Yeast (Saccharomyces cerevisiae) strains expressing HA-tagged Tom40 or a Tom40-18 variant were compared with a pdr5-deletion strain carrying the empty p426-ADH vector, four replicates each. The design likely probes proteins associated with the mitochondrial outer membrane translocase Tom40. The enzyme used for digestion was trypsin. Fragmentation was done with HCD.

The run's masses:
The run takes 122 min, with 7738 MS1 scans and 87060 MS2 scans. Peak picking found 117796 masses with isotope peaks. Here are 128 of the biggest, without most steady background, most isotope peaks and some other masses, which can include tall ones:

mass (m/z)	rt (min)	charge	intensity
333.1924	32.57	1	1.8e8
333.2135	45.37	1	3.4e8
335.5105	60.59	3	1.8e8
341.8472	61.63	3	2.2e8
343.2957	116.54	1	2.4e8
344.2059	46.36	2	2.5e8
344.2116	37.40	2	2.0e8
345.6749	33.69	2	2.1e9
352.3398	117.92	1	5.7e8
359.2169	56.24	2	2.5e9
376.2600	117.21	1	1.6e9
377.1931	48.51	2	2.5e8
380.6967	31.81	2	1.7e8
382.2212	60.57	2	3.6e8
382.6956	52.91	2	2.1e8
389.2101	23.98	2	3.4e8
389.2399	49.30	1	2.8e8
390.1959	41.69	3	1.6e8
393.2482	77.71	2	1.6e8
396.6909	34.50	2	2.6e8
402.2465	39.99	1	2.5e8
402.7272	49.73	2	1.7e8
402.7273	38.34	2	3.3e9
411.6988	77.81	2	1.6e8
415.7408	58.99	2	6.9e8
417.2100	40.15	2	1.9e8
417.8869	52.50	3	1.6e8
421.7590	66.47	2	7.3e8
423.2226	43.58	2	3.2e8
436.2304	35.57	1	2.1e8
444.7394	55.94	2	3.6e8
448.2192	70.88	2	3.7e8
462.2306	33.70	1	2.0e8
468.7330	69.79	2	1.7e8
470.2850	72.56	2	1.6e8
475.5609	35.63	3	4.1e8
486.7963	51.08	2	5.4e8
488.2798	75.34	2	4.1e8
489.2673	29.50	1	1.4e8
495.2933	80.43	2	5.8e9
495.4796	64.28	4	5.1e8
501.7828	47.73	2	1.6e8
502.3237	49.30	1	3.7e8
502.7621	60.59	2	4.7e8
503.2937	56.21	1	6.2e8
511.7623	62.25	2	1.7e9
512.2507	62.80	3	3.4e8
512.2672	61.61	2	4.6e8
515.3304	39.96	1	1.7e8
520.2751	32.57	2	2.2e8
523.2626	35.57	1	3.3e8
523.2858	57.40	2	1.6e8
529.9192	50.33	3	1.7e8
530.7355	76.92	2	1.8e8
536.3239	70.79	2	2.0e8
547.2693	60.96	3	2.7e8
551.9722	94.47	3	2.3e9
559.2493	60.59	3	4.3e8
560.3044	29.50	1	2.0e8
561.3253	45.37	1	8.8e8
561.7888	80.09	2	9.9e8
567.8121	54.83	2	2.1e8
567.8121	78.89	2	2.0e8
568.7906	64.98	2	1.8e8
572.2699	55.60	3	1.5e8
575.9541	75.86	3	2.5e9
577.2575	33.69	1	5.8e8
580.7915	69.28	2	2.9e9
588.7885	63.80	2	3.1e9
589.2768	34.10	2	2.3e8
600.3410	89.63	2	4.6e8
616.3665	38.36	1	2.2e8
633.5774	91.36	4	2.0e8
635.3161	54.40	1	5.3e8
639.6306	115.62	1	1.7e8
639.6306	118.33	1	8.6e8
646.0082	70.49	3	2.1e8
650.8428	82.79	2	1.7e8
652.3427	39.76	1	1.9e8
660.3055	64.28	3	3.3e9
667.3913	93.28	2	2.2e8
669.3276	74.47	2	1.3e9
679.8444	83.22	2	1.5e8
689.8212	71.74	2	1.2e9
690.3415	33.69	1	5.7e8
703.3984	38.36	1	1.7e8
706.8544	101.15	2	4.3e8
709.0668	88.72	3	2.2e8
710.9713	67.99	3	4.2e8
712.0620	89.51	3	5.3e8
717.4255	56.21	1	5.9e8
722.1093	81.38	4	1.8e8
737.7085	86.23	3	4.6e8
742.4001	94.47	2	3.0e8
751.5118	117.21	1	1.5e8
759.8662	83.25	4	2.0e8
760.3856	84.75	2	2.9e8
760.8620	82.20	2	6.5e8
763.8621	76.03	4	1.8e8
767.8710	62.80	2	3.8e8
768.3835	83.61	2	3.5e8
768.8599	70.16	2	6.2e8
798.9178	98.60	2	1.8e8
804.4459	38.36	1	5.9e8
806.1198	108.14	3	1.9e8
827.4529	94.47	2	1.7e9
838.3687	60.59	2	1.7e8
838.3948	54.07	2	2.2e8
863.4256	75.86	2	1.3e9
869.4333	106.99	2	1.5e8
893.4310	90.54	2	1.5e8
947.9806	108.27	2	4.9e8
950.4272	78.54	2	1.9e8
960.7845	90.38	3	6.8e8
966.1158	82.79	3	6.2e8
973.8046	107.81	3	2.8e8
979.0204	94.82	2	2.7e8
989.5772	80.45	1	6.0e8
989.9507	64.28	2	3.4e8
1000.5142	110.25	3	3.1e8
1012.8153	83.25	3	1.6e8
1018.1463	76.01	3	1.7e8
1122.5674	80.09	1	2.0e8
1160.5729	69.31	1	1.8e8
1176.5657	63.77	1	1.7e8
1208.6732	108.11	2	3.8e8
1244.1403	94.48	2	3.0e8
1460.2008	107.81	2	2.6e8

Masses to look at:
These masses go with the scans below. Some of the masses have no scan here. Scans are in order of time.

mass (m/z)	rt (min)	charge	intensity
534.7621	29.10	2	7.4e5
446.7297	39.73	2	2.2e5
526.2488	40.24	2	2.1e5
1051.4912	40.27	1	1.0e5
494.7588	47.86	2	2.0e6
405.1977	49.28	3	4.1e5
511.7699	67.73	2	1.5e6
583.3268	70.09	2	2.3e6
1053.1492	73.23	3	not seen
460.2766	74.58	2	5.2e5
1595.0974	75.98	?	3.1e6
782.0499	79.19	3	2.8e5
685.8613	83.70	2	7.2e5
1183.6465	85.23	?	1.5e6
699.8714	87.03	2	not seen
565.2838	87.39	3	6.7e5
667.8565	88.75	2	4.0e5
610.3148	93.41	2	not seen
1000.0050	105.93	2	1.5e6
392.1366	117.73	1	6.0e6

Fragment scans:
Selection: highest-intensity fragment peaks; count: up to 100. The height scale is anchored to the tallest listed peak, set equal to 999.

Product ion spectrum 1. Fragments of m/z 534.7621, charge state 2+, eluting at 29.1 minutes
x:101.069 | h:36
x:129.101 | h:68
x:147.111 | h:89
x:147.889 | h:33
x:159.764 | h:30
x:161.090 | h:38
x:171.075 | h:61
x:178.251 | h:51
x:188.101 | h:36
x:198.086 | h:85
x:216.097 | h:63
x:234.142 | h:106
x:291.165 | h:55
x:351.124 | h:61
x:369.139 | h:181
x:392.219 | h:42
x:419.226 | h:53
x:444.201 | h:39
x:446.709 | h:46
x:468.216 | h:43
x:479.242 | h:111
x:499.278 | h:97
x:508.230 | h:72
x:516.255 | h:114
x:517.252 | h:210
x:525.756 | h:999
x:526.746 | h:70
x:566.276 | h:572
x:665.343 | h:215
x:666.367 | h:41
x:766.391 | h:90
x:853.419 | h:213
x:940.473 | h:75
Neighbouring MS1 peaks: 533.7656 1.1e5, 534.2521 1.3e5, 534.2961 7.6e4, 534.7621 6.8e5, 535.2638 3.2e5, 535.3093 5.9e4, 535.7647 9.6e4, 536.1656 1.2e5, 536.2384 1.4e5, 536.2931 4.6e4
Call: QSSTVSSTGSK (prob. 0.99)
Peak assignments:
101.069	a1
129.101	y1-18
147.111	y1
188.101	a2
198.086	b2-18
216.097	b2
234.142	y2
291.165	y3
392.219	y4
479.242	y5
525.756	precursor-18^2+
566.276	y6
665.343	y7
766.391	y8
853.419	y9

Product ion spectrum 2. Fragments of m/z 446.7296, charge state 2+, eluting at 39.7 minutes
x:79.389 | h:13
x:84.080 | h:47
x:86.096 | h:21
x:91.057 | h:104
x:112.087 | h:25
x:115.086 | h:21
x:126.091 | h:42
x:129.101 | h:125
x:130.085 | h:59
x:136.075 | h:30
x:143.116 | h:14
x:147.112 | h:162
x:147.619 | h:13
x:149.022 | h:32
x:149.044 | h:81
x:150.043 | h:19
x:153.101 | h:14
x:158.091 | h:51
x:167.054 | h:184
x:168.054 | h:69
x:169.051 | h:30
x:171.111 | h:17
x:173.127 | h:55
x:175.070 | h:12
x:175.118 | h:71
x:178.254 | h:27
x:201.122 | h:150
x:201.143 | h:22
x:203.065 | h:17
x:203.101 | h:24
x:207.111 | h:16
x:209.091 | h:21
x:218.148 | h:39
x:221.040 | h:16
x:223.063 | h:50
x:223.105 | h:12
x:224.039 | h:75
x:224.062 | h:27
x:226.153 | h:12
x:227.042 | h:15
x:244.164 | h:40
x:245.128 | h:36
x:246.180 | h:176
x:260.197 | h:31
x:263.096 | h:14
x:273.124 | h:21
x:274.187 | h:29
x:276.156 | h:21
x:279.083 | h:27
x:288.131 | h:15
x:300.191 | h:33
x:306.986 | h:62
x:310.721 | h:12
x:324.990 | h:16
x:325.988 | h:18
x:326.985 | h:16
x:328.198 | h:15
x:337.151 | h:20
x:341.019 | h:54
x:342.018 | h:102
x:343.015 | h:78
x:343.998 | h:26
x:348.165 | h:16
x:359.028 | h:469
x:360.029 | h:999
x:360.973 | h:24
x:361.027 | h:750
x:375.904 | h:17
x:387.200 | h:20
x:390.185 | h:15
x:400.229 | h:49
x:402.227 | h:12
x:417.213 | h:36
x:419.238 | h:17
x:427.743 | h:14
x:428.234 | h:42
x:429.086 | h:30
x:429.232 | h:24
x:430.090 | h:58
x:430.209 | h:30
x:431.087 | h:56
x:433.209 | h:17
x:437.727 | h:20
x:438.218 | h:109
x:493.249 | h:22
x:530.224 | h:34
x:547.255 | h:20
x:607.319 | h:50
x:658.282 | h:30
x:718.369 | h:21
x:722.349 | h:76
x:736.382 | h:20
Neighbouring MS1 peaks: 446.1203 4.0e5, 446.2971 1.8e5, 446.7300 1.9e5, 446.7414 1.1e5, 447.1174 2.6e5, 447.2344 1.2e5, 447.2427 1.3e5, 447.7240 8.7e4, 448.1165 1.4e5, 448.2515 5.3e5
Call: (ac)-KDFNQAK (prob. 0.20); or K(ac)DFNQAK (prob. 0.20)
Peak assignments, taking the likeliest candidate:
84.080	immonium K-17
129.101	y1-18
130.085	y1-17
143.116	a1
147.112	y1
171.111	b1
201.122	y2-17
218.148	y2
328.198	y3-18
433.209	b3
437.727	precursor-18^2+
438.218	precursor-17^2+
530.224	b4-17
547.255	b4
607.319	y5
658.282	b5-17
722.349	y6

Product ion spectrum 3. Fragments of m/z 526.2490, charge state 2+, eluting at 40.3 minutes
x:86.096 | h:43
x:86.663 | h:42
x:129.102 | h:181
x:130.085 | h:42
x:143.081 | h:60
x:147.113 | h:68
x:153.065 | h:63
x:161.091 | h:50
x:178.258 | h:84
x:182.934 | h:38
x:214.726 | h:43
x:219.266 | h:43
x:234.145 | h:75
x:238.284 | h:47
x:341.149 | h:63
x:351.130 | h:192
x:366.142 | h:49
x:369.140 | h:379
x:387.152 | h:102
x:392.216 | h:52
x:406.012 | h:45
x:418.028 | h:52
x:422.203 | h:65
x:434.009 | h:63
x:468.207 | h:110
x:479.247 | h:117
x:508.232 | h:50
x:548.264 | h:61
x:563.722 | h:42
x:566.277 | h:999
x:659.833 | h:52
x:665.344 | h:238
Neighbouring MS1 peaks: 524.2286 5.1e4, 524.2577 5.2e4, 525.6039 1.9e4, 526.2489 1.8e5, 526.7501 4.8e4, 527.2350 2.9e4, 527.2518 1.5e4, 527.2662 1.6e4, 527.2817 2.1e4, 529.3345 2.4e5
Against scan 1, this peptide measures about 17.03 Da lighter. Recurring here: that scan's y1, y2, y4, y5, y6 and y7.
Call: (pyro)-QSSTVSSTGSK (prob. 0.99)
Peak assignments:
129.102	y1-18
130.085	y1-17
147.113	y1
234.145	y2
369.140	b4-18
387.152	b4
392.216	y4
468.207	b5-18
479.247	y5
548.264	y6-18
566.277	y6
665.344	y7

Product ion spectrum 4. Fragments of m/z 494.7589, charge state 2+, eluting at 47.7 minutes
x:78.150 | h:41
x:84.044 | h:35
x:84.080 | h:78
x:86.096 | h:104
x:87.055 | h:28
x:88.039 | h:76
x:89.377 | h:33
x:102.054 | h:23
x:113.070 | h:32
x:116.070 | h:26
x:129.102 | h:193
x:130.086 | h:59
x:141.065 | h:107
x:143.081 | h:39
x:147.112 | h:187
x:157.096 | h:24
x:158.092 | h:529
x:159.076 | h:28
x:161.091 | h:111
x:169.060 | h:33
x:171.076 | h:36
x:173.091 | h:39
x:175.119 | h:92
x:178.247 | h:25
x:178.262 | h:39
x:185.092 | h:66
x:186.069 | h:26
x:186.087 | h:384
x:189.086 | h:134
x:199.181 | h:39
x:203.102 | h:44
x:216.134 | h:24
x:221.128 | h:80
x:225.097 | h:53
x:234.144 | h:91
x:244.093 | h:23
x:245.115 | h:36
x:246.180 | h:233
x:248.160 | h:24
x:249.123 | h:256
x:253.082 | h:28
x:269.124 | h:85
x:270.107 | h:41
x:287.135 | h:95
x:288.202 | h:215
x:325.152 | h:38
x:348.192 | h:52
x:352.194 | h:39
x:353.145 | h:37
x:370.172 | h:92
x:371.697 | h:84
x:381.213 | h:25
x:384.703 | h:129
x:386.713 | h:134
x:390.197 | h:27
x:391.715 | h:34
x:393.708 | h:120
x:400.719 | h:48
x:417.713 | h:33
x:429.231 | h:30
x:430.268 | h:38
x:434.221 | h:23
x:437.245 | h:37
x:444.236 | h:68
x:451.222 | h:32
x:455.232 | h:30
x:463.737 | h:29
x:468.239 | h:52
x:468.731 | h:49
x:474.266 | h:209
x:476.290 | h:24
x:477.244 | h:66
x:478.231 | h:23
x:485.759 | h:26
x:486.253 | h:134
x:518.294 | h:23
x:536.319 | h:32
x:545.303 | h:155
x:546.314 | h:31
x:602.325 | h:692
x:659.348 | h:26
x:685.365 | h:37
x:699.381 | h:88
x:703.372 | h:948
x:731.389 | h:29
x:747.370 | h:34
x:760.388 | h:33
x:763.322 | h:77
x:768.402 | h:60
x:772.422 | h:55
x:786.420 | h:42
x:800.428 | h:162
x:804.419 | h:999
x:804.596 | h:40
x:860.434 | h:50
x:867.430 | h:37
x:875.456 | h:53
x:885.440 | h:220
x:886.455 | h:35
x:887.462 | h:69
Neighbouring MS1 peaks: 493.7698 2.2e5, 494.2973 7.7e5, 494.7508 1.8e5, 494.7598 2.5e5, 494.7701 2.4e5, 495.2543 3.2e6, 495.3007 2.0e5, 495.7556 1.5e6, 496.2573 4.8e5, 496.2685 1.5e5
Call: TSTYNFKK (prob. 0.90)
Peak assignments:
84.080	immonium K-17
87.055	immonium N
129.102	y1-18
130.086	y1-17
147.112	y1
161.091	a2
171.076	b2-18
189.086	b2
391.715	y6-18^2+
400.719	y6^2+
444.236	y7^2+
485.759	precursor-18^2+
536.319	y4
699.381	y5
800.428	y6
887.462	y7
Probably co-isolated: NATTGAGELR, charge 2, m/z 495.25; its peaks: y1 175.119, b2 186.087, b3 287.135, y2 288.202, y4 474.266, y5 545.303, y6 602.325, y7 703.372, y8 804.419, y9 875.456

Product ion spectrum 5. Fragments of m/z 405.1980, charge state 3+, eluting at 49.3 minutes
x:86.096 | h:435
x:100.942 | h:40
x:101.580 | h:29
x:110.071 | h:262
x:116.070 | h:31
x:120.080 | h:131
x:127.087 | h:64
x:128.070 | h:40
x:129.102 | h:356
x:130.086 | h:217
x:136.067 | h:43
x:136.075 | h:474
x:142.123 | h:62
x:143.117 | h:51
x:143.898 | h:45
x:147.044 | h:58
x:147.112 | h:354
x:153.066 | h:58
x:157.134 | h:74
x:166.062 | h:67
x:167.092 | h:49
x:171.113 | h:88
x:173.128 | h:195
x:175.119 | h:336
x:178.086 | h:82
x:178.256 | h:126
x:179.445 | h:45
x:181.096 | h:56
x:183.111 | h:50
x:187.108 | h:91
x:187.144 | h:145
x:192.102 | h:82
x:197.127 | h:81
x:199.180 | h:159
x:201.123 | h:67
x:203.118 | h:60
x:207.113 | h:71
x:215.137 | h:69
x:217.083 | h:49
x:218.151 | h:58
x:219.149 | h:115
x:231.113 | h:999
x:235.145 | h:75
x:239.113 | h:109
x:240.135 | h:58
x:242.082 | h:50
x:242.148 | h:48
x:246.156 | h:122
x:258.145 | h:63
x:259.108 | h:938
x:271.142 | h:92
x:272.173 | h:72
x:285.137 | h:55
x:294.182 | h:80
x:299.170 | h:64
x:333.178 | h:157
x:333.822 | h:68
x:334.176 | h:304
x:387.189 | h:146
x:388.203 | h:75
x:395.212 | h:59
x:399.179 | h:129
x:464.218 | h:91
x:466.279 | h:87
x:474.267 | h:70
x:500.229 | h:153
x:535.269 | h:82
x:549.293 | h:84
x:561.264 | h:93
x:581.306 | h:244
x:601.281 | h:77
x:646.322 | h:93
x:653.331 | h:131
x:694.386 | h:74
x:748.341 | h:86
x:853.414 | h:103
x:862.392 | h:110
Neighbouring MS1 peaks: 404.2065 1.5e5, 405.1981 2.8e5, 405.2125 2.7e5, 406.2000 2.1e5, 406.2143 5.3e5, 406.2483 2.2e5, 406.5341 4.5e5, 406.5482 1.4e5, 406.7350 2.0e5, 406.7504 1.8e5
Call: ITHNFHMGEK (prob. 0.99)
Peak assignments:
86.096	immonium L/I
110.071	immonium H
120.080	immonium F
129.102	y1-18
130.086	y1-17
147.112	y1
167.092	y3^2+
187.144	a2
197.127	b2-18
215.137	b2
258.145	y2-18
333.178	y3
333.822	y8^3+
399.179	int HNF
464.218	y4
500.229	y8^2+
601.281	y5
748.341	y6
862.392	y7

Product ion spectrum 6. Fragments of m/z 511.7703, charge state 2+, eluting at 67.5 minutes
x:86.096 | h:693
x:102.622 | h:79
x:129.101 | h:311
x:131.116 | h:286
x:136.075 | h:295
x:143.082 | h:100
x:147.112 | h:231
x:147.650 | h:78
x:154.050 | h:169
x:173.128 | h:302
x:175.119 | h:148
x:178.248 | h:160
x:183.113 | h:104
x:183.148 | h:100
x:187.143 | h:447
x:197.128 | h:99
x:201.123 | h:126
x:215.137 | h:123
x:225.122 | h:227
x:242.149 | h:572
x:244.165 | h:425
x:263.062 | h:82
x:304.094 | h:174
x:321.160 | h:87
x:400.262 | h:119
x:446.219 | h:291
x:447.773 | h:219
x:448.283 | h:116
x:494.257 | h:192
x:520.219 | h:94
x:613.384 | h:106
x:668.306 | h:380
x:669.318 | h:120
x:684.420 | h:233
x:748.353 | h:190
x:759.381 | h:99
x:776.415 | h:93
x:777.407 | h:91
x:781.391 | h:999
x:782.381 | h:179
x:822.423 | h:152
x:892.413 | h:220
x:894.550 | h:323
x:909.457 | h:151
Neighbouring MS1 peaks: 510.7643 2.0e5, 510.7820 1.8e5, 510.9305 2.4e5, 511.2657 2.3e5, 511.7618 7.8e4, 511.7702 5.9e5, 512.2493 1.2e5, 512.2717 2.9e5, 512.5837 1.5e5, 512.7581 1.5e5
Call: LQIC[+71.0371]SYPK (prob. 0.90)
Peak assignments:
86.096	immonium L/I
129.101	y1-18
136.075	immonium Y
147.112	y1
225.122	b2-17
242.149	b2
244.165	y2
446.219	y7-18^2+
494.257	y4
668.306	y5
781.391	y6
892.413	y7-17
909.457	y7

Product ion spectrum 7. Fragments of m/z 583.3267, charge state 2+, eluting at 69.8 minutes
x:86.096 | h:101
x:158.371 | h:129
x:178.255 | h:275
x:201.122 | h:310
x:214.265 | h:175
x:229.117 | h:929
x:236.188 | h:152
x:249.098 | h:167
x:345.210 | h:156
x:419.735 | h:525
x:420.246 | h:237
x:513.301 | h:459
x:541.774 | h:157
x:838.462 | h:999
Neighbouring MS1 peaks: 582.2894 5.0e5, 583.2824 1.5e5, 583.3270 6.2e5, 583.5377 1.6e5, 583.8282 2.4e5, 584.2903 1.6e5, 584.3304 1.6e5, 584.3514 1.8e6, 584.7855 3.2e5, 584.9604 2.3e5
Call: VEVPEVPAPTK (prob. 0.90)
Peak assignments:
201.122	a2
229.117	b2
345.210	y3
419.735	y8^2+
513.301	y5
838.462	y8

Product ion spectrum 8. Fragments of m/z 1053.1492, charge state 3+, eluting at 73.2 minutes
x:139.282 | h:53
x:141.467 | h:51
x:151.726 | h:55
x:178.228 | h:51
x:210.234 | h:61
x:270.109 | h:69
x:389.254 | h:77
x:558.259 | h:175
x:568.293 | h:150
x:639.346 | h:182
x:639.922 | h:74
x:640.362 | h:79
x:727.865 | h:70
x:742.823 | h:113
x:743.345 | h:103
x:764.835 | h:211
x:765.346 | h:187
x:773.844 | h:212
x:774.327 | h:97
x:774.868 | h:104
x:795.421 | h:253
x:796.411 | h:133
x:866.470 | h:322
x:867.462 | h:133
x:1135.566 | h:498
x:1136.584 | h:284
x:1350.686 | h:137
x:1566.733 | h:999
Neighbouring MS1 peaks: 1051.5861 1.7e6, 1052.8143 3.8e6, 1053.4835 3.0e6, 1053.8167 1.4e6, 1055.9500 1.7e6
Call: unassigned

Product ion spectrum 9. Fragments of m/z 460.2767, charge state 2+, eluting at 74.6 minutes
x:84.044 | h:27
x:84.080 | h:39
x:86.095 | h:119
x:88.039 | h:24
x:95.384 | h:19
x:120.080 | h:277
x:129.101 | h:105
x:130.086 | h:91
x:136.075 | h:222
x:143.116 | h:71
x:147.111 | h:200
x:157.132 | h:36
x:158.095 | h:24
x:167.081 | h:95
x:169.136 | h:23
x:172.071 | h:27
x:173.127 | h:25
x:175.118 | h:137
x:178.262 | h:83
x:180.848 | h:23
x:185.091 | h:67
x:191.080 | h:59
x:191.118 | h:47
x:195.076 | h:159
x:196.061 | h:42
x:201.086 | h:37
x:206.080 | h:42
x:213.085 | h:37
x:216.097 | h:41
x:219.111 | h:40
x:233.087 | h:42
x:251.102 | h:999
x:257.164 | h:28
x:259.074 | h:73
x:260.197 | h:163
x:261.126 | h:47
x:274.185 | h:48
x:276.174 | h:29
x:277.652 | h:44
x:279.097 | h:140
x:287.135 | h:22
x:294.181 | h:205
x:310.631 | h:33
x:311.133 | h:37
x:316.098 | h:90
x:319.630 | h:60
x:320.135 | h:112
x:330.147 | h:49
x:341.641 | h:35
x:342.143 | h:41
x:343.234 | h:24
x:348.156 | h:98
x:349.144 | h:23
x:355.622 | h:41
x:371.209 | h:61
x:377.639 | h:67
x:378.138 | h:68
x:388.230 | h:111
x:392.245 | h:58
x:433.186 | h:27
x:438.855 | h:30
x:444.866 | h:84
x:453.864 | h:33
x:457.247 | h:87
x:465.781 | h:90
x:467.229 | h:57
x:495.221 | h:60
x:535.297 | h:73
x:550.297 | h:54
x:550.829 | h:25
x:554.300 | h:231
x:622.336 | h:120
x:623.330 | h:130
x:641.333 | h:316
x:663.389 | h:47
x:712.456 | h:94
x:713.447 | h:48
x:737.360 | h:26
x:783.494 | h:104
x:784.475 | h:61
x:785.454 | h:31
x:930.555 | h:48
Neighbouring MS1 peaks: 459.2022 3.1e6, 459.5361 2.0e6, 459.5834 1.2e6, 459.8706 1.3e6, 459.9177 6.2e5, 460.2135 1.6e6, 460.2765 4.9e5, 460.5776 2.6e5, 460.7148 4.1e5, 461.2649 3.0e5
Call: no reliable match

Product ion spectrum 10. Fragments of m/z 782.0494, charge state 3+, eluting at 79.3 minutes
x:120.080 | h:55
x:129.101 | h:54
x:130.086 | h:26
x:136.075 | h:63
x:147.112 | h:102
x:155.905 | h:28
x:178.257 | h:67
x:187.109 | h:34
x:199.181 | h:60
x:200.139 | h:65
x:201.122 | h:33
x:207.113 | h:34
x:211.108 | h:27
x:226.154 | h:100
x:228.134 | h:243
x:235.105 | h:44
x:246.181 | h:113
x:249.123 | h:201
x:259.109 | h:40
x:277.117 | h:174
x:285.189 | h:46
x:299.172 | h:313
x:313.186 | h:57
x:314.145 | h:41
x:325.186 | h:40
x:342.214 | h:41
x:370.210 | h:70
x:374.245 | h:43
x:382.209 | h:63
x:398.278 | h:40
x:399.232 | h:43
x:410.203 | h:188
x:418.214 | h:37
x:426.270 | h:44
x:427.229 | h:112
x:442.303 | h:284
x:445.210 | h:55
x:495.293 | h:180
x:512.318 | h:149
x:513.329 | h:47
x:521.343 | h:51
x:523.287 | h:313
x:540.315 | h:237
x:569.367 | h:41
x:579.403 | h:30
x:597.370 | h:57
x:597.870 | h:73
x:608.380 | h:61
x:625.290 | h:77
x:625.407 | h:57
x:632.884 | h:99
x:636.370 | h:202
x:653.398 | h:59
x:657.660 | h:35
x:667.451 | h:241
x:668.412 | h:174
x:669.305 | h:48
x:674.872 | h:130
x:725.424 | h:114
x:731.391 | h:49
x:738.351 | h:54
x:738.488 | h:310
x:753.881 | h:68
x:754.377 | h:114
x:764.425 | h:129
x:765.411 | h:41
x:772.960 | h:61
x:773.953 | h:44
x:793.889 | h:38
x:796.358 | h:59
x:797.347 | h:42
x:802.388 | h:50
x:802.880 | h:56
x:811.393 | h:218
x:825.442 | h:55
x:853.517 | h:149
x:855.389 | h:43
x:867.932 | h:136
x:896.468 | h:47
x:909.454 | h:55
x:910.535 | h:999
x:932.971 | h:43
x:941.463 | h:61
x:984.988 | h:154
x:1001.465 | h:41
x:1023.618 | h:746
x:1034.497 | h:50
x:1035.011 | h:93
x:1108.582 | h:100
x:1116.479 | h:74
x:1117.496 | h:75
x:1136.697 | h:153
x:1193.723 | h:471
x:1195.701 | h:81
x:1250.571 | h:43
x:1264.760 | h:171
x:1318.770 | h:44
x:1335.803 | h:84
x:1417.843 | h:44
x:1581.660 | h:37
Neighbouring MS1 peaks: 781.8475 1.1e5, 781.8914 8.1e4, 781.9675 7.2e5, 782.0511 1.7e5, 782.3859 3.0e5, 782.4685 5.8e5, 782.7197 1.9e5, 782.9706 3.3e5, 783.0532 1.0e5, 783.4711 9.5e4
Call: EFVSFLN(deam)SSHSPYHTVHNIK (prob. 0.85)
Peak assignments:
120.080	immonium F
129.101	y1-18
130.086	y1-17
136.075	immonium Y
147.112	y1
249.123	a2
259.109	b2-18
277.117	b2
374.245	y3
445.210	b4-18
753.881	y13^2+
754.377	y13^2+ isotope
802.388	y14-18^2+
802.880	y14-17^2+
811.393	y14^2+
867.932	y15^2+
932.971	y16-17^2+
941.463	y16^2+
984.988	y17^2+
1034.497	y18^2+
1108.582	y9

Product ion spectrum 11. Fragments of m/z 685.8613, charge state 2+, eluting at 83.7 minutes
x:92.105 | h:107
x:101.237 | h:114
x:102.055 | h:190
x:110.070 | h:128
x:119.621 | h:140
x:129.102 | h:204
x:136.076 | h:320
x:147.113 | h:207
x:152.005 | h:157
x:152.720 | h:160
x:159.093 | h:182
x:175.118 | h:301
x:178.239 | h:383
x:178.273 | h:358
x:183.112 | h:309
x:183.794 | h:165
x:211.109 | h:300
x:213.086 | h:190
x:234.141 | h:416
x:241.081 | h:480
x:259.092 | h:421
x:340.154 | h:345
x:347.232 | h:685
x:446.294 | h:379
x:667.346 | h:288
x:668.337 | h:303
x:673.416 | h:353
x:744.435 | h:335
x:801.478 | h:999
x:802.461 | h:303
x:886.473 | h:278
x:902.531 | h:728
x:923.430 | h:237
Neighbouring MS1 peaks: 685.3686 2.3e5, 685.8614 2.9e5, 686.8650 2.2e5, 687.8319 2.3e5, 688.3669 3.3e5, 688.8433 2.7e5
Call: (pyro)-QVEETGANIVLSK (prob. 0.99)
Peak assignments:
102.055	immonium E
129.102	y1-18
147.113	y1
183.112	a2
211.109	b2
234.141	y2
241.081	int EE-18
259.092	int EE
340.154	b3
347.232	y3
446.294	y4
673.416	y6
801.478	y8
902.531	y9

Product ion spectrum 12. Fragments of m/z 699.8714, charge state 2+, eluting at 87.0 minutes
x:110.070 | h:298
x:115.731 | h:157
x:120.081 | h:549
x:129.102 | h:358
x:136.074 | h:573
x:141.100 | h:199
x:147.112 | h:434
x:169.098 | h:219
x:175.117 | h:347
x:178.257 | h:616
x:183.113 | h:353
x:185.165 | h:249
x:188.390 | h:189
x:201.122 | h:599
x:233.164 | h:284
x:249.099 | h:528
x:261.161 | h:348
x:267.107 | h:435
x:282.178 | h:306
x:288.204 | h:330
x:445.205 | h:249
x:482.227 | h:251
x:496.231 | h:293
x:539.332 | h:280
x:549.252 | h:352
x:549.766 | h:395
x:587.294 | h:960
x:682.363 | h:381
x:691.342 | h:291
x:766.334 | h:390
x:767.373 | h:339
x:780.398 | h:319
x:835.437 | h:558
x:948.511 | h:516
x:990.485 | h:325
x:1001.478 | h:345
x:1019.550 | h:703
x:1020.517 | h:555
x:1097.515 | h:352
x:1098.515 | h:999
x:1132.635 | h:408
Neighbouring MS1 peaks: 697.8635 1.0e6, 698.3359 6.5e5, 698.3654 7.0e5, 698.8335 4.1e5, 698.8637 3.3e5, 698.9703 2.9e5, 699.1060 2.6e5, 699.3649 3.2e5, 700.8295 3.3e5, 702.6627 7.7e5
Call: EHLAIVFGEDIR (prob. 0.99)
Peak assignments:
110.070	immonium H
120.081	immonium F
175.117	y1
249.099	b2-18
267.107	b2
288.204	y2
835.437	y7
948.511	y8
1019.550	y9
1132.635	y10

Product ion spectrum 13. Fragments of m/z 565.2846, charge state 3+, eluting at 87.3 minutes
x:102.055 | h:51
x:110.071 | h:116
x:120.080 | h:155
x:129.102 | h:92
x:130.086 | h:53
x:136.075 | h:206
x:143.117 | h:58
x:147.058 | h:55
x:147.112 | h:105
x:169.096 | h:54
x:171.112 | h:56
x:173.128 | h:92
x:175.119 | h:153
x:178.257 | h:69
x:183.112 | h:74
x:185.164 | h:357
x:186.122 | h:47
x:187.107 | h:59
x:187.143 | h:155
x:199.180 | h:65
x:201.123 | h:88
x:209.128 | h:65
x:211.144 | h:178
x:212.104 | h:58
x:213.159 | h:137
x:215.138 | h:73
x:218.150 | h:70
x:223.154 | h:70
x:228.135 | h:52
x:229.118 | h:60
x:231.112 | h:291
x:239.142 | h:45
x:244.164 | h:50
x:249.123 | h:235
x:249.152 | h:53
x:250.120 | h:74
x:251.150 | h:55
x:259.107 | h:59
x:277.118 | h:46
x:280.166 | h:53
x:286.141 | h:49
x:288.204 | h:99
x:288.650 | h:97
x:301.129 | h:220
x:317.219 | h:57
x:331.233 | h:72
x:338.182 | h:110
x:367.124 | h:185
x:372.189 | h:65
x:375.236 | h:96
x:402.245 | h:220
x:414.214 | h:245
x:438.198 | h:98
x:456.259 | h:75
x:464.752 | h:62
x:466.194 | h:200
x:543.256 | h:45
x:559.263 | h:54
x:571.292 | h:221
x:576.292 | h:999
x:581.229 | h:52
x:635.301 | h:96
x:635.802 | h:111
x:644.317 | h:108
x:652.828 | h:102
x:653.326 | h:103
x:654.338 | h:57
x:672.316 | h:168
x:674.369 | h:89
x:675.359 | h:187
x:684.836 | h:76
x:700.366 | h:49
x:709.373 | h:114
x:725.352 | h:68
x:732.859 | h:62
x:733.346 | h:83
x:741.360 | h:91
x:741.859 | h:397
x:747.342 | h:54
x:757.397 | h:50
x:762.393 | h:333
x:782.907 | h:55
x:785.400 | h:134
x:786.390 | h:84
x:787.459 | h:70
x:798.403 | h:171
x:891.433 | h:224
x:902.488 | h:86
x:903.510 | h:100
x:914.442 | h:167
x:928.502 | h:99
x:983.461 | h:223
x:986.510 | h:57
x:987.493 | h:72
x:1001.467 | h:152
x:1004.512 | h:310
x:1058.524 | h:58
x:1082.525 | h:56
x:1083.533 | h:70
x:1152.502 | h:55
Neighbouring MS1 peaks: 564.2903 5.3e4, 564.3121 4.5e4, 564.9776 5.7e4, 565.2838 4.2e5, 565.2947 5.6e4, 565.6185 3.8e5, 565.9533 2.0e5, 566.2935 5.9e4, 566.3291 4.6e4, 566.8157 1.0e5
Call: EFLYHLESVC[+71.0371]NIR (prob. 0.90)
Peak assignments:
102.055	a1
110.071	immonium H
120.080	immonium F
136.075	immonium Y
169.096	int SV-18
175.119	y1
187.107	int SV
223.154	int HL-28
228.135	int NI
249.123	a2
251.150	int HL
259.107	b2-18
277.118	b2
288.204	y2
288.650	y4^2+
301.129	int YH
338.182	y5^2+
372.189	b3-18
402.245	y3
414.214	int LYH
543.256	int YHLE
559.263	y4-17
571.292	y9^2+
576.292	y4
644.317	y10-17^2+
652.828	y10^2+
653.326	y10^2+ isotope
672.316	b5-18
675.359	y5
700.366	y11-18^2+
709.373	y11^2+
762.393	y6
782.907	y12^2+
785.400	b6-18
891.433	y7
914.442	b7-18
986.510	y8-18
987.493	y8-17
1001.467	b8-18
1004.512	y8

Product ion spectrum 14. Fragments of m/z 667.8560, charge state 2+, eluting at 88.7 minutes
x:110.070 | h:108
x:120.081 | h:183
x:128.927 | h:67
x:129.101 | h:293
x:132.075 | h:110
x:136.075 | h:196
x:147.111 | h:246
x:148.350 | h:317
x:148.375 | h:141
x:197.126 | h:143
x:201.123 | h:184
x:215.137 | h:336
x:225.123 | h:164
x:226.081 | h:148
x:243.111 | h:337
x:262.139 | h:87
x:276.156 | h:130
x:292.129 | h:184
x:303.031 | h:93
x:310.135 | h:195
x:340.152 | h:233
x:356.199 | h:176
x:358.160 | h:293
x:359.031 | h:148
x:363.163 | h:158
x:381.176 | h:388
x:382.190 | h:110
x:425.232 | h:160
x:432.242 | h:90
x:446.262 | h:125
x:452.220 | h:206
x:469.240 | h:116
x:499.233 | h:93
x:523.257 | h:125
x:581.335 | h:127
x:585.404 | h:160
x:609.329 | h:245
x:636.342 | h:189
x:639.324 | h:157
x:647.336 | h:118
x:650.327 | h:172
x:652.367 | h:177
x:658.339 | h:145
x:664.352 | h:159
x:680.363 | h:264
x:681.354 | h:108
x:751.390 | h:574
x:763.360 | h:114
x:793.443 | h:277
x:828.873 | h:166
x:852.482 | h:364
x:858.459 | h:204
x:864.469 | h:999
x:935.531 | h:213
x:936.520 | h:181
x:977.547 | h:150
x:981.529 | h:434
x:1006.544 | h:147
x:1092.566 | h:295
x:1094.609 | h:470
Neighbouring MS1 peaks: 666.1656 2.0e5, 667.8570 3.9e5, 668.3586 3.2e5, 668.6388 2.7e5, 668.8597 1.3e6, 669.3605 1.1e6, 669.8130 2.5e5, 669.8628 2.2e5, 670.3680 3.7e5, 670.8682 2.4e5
Call: ELDILSSTDITK (prob. 0.99)
Peak assignments:
129.101	y1-18
147.111	y1
215.137	a2
225.123	b2-18
340.152	b3-18
358.160	b3
647.336	y6-17
664.352	y6
751.390	y7
864.469	y8
977.547	y9
1092.566	y10

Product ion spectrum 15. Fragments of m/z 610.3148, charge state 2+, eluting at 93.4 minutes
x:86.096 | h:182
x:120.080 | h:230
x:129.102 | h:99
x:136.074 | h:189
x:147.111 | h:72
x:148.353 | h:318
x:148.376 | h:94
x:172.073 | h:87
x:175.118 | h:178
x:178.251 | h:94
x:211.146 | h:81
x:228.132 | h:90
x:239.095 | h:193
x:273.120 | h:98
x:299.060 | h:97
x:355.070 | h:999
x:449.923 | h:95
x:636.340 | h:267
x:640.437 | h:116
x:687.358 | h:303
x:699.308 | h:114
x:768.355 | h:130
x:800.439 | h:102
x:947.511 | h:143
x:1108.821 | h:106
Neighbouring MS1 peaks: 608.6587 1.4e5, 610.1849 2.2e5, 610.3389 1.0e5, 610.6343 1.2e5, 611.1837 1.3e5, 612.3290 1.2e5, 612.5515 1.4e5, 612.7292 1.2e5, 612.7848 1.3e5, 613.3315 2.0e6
Call: GNTFIHVFER (prob. 0.99)
Peak assignments:
86.096	immonium L/I
120.080	immonium F
172.073	b2
175.118	y1
273.120	b3
687.358	y5
800.439	y6
947.511	y7

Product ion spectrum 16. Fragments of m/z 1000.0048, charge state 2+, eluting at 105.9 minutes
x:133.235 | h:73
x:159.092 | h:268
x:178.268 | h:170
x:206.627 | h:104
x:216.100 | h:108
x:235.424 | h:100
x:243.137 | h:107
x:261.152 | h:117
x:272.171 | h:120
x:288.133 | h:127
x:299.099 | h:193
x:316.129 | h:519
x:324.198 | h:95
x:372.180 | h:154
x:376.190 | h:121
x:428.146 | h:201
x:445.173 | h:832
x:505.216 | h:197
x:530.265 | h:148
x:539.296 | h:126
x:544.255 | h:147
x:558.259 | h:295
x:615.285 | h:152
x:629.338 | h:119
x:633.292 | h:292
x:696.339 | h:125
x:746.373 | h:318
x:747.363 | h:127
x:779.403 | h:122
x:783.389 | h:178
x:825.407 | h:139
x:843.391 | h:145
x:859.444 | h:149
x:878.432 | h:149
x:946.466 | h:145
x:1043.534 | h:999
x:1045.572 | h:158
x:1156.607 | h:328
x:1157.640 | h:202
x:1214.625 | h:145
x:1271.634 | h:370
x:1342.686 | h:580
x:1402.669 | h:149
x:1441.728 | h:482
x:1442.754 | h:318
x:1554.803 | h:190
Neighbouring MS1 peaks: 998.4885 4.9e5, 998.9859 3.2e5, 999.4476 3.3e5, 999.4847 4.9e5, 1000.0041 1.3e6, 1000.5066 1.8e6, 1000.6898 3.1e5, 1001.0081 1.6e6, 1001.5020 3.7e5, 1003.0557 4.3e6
Call: WEEIVADLPSLLQEDNK (prob. 0.99)
Peak assignments:
159.092	immonium W
261.152	y2
288.133	a2
316.129	b2
445.173	b3
505.216	y4
558.259	b4
615.285	y5-18
633.292	y5
746.373	y6
843.391	b7
859.444	y7
946.466	y8
1043.534	y9
1156.607	y10
1271.634	y11
1342.686	y12
1441.728	y13

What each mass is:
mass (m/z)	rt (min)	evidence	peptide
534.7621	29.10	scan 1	QSSTVSSTGSK
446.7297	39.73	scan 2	(ac)-KDFNQAK (only a guess)
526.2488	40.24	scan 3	(pyro)-QSSTVSSTGSK
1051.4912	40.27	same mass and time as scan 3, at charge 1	(pyro)-QSSTVSSTGSK
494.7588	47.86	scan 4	TSTYNFKK
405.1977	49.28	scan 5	ITHNFHMGEK
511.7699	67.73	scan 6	LQIC[+71.0371]SYPK
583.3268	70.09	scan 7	VEVPEVPAPTK
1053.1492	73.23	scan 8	unassigned
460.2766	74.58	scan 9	unassigned
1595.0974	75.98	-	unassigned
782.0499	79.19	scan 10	EFVSFLN(deam)SSHSPYHTVHNIK
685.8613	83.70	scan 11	(pyro)-QVEETGANIVLSK
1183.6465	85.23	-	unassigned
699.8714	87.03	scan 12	EHLAIVFGEDIR
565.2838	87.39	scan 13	EFLYHLESVC[+71.0371]NIR
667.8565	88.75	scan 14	ELDILSSTDITK
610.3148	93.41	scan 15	GNTFIHVFER
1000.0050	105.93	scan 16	WEEIVADLPSLLQEDNK
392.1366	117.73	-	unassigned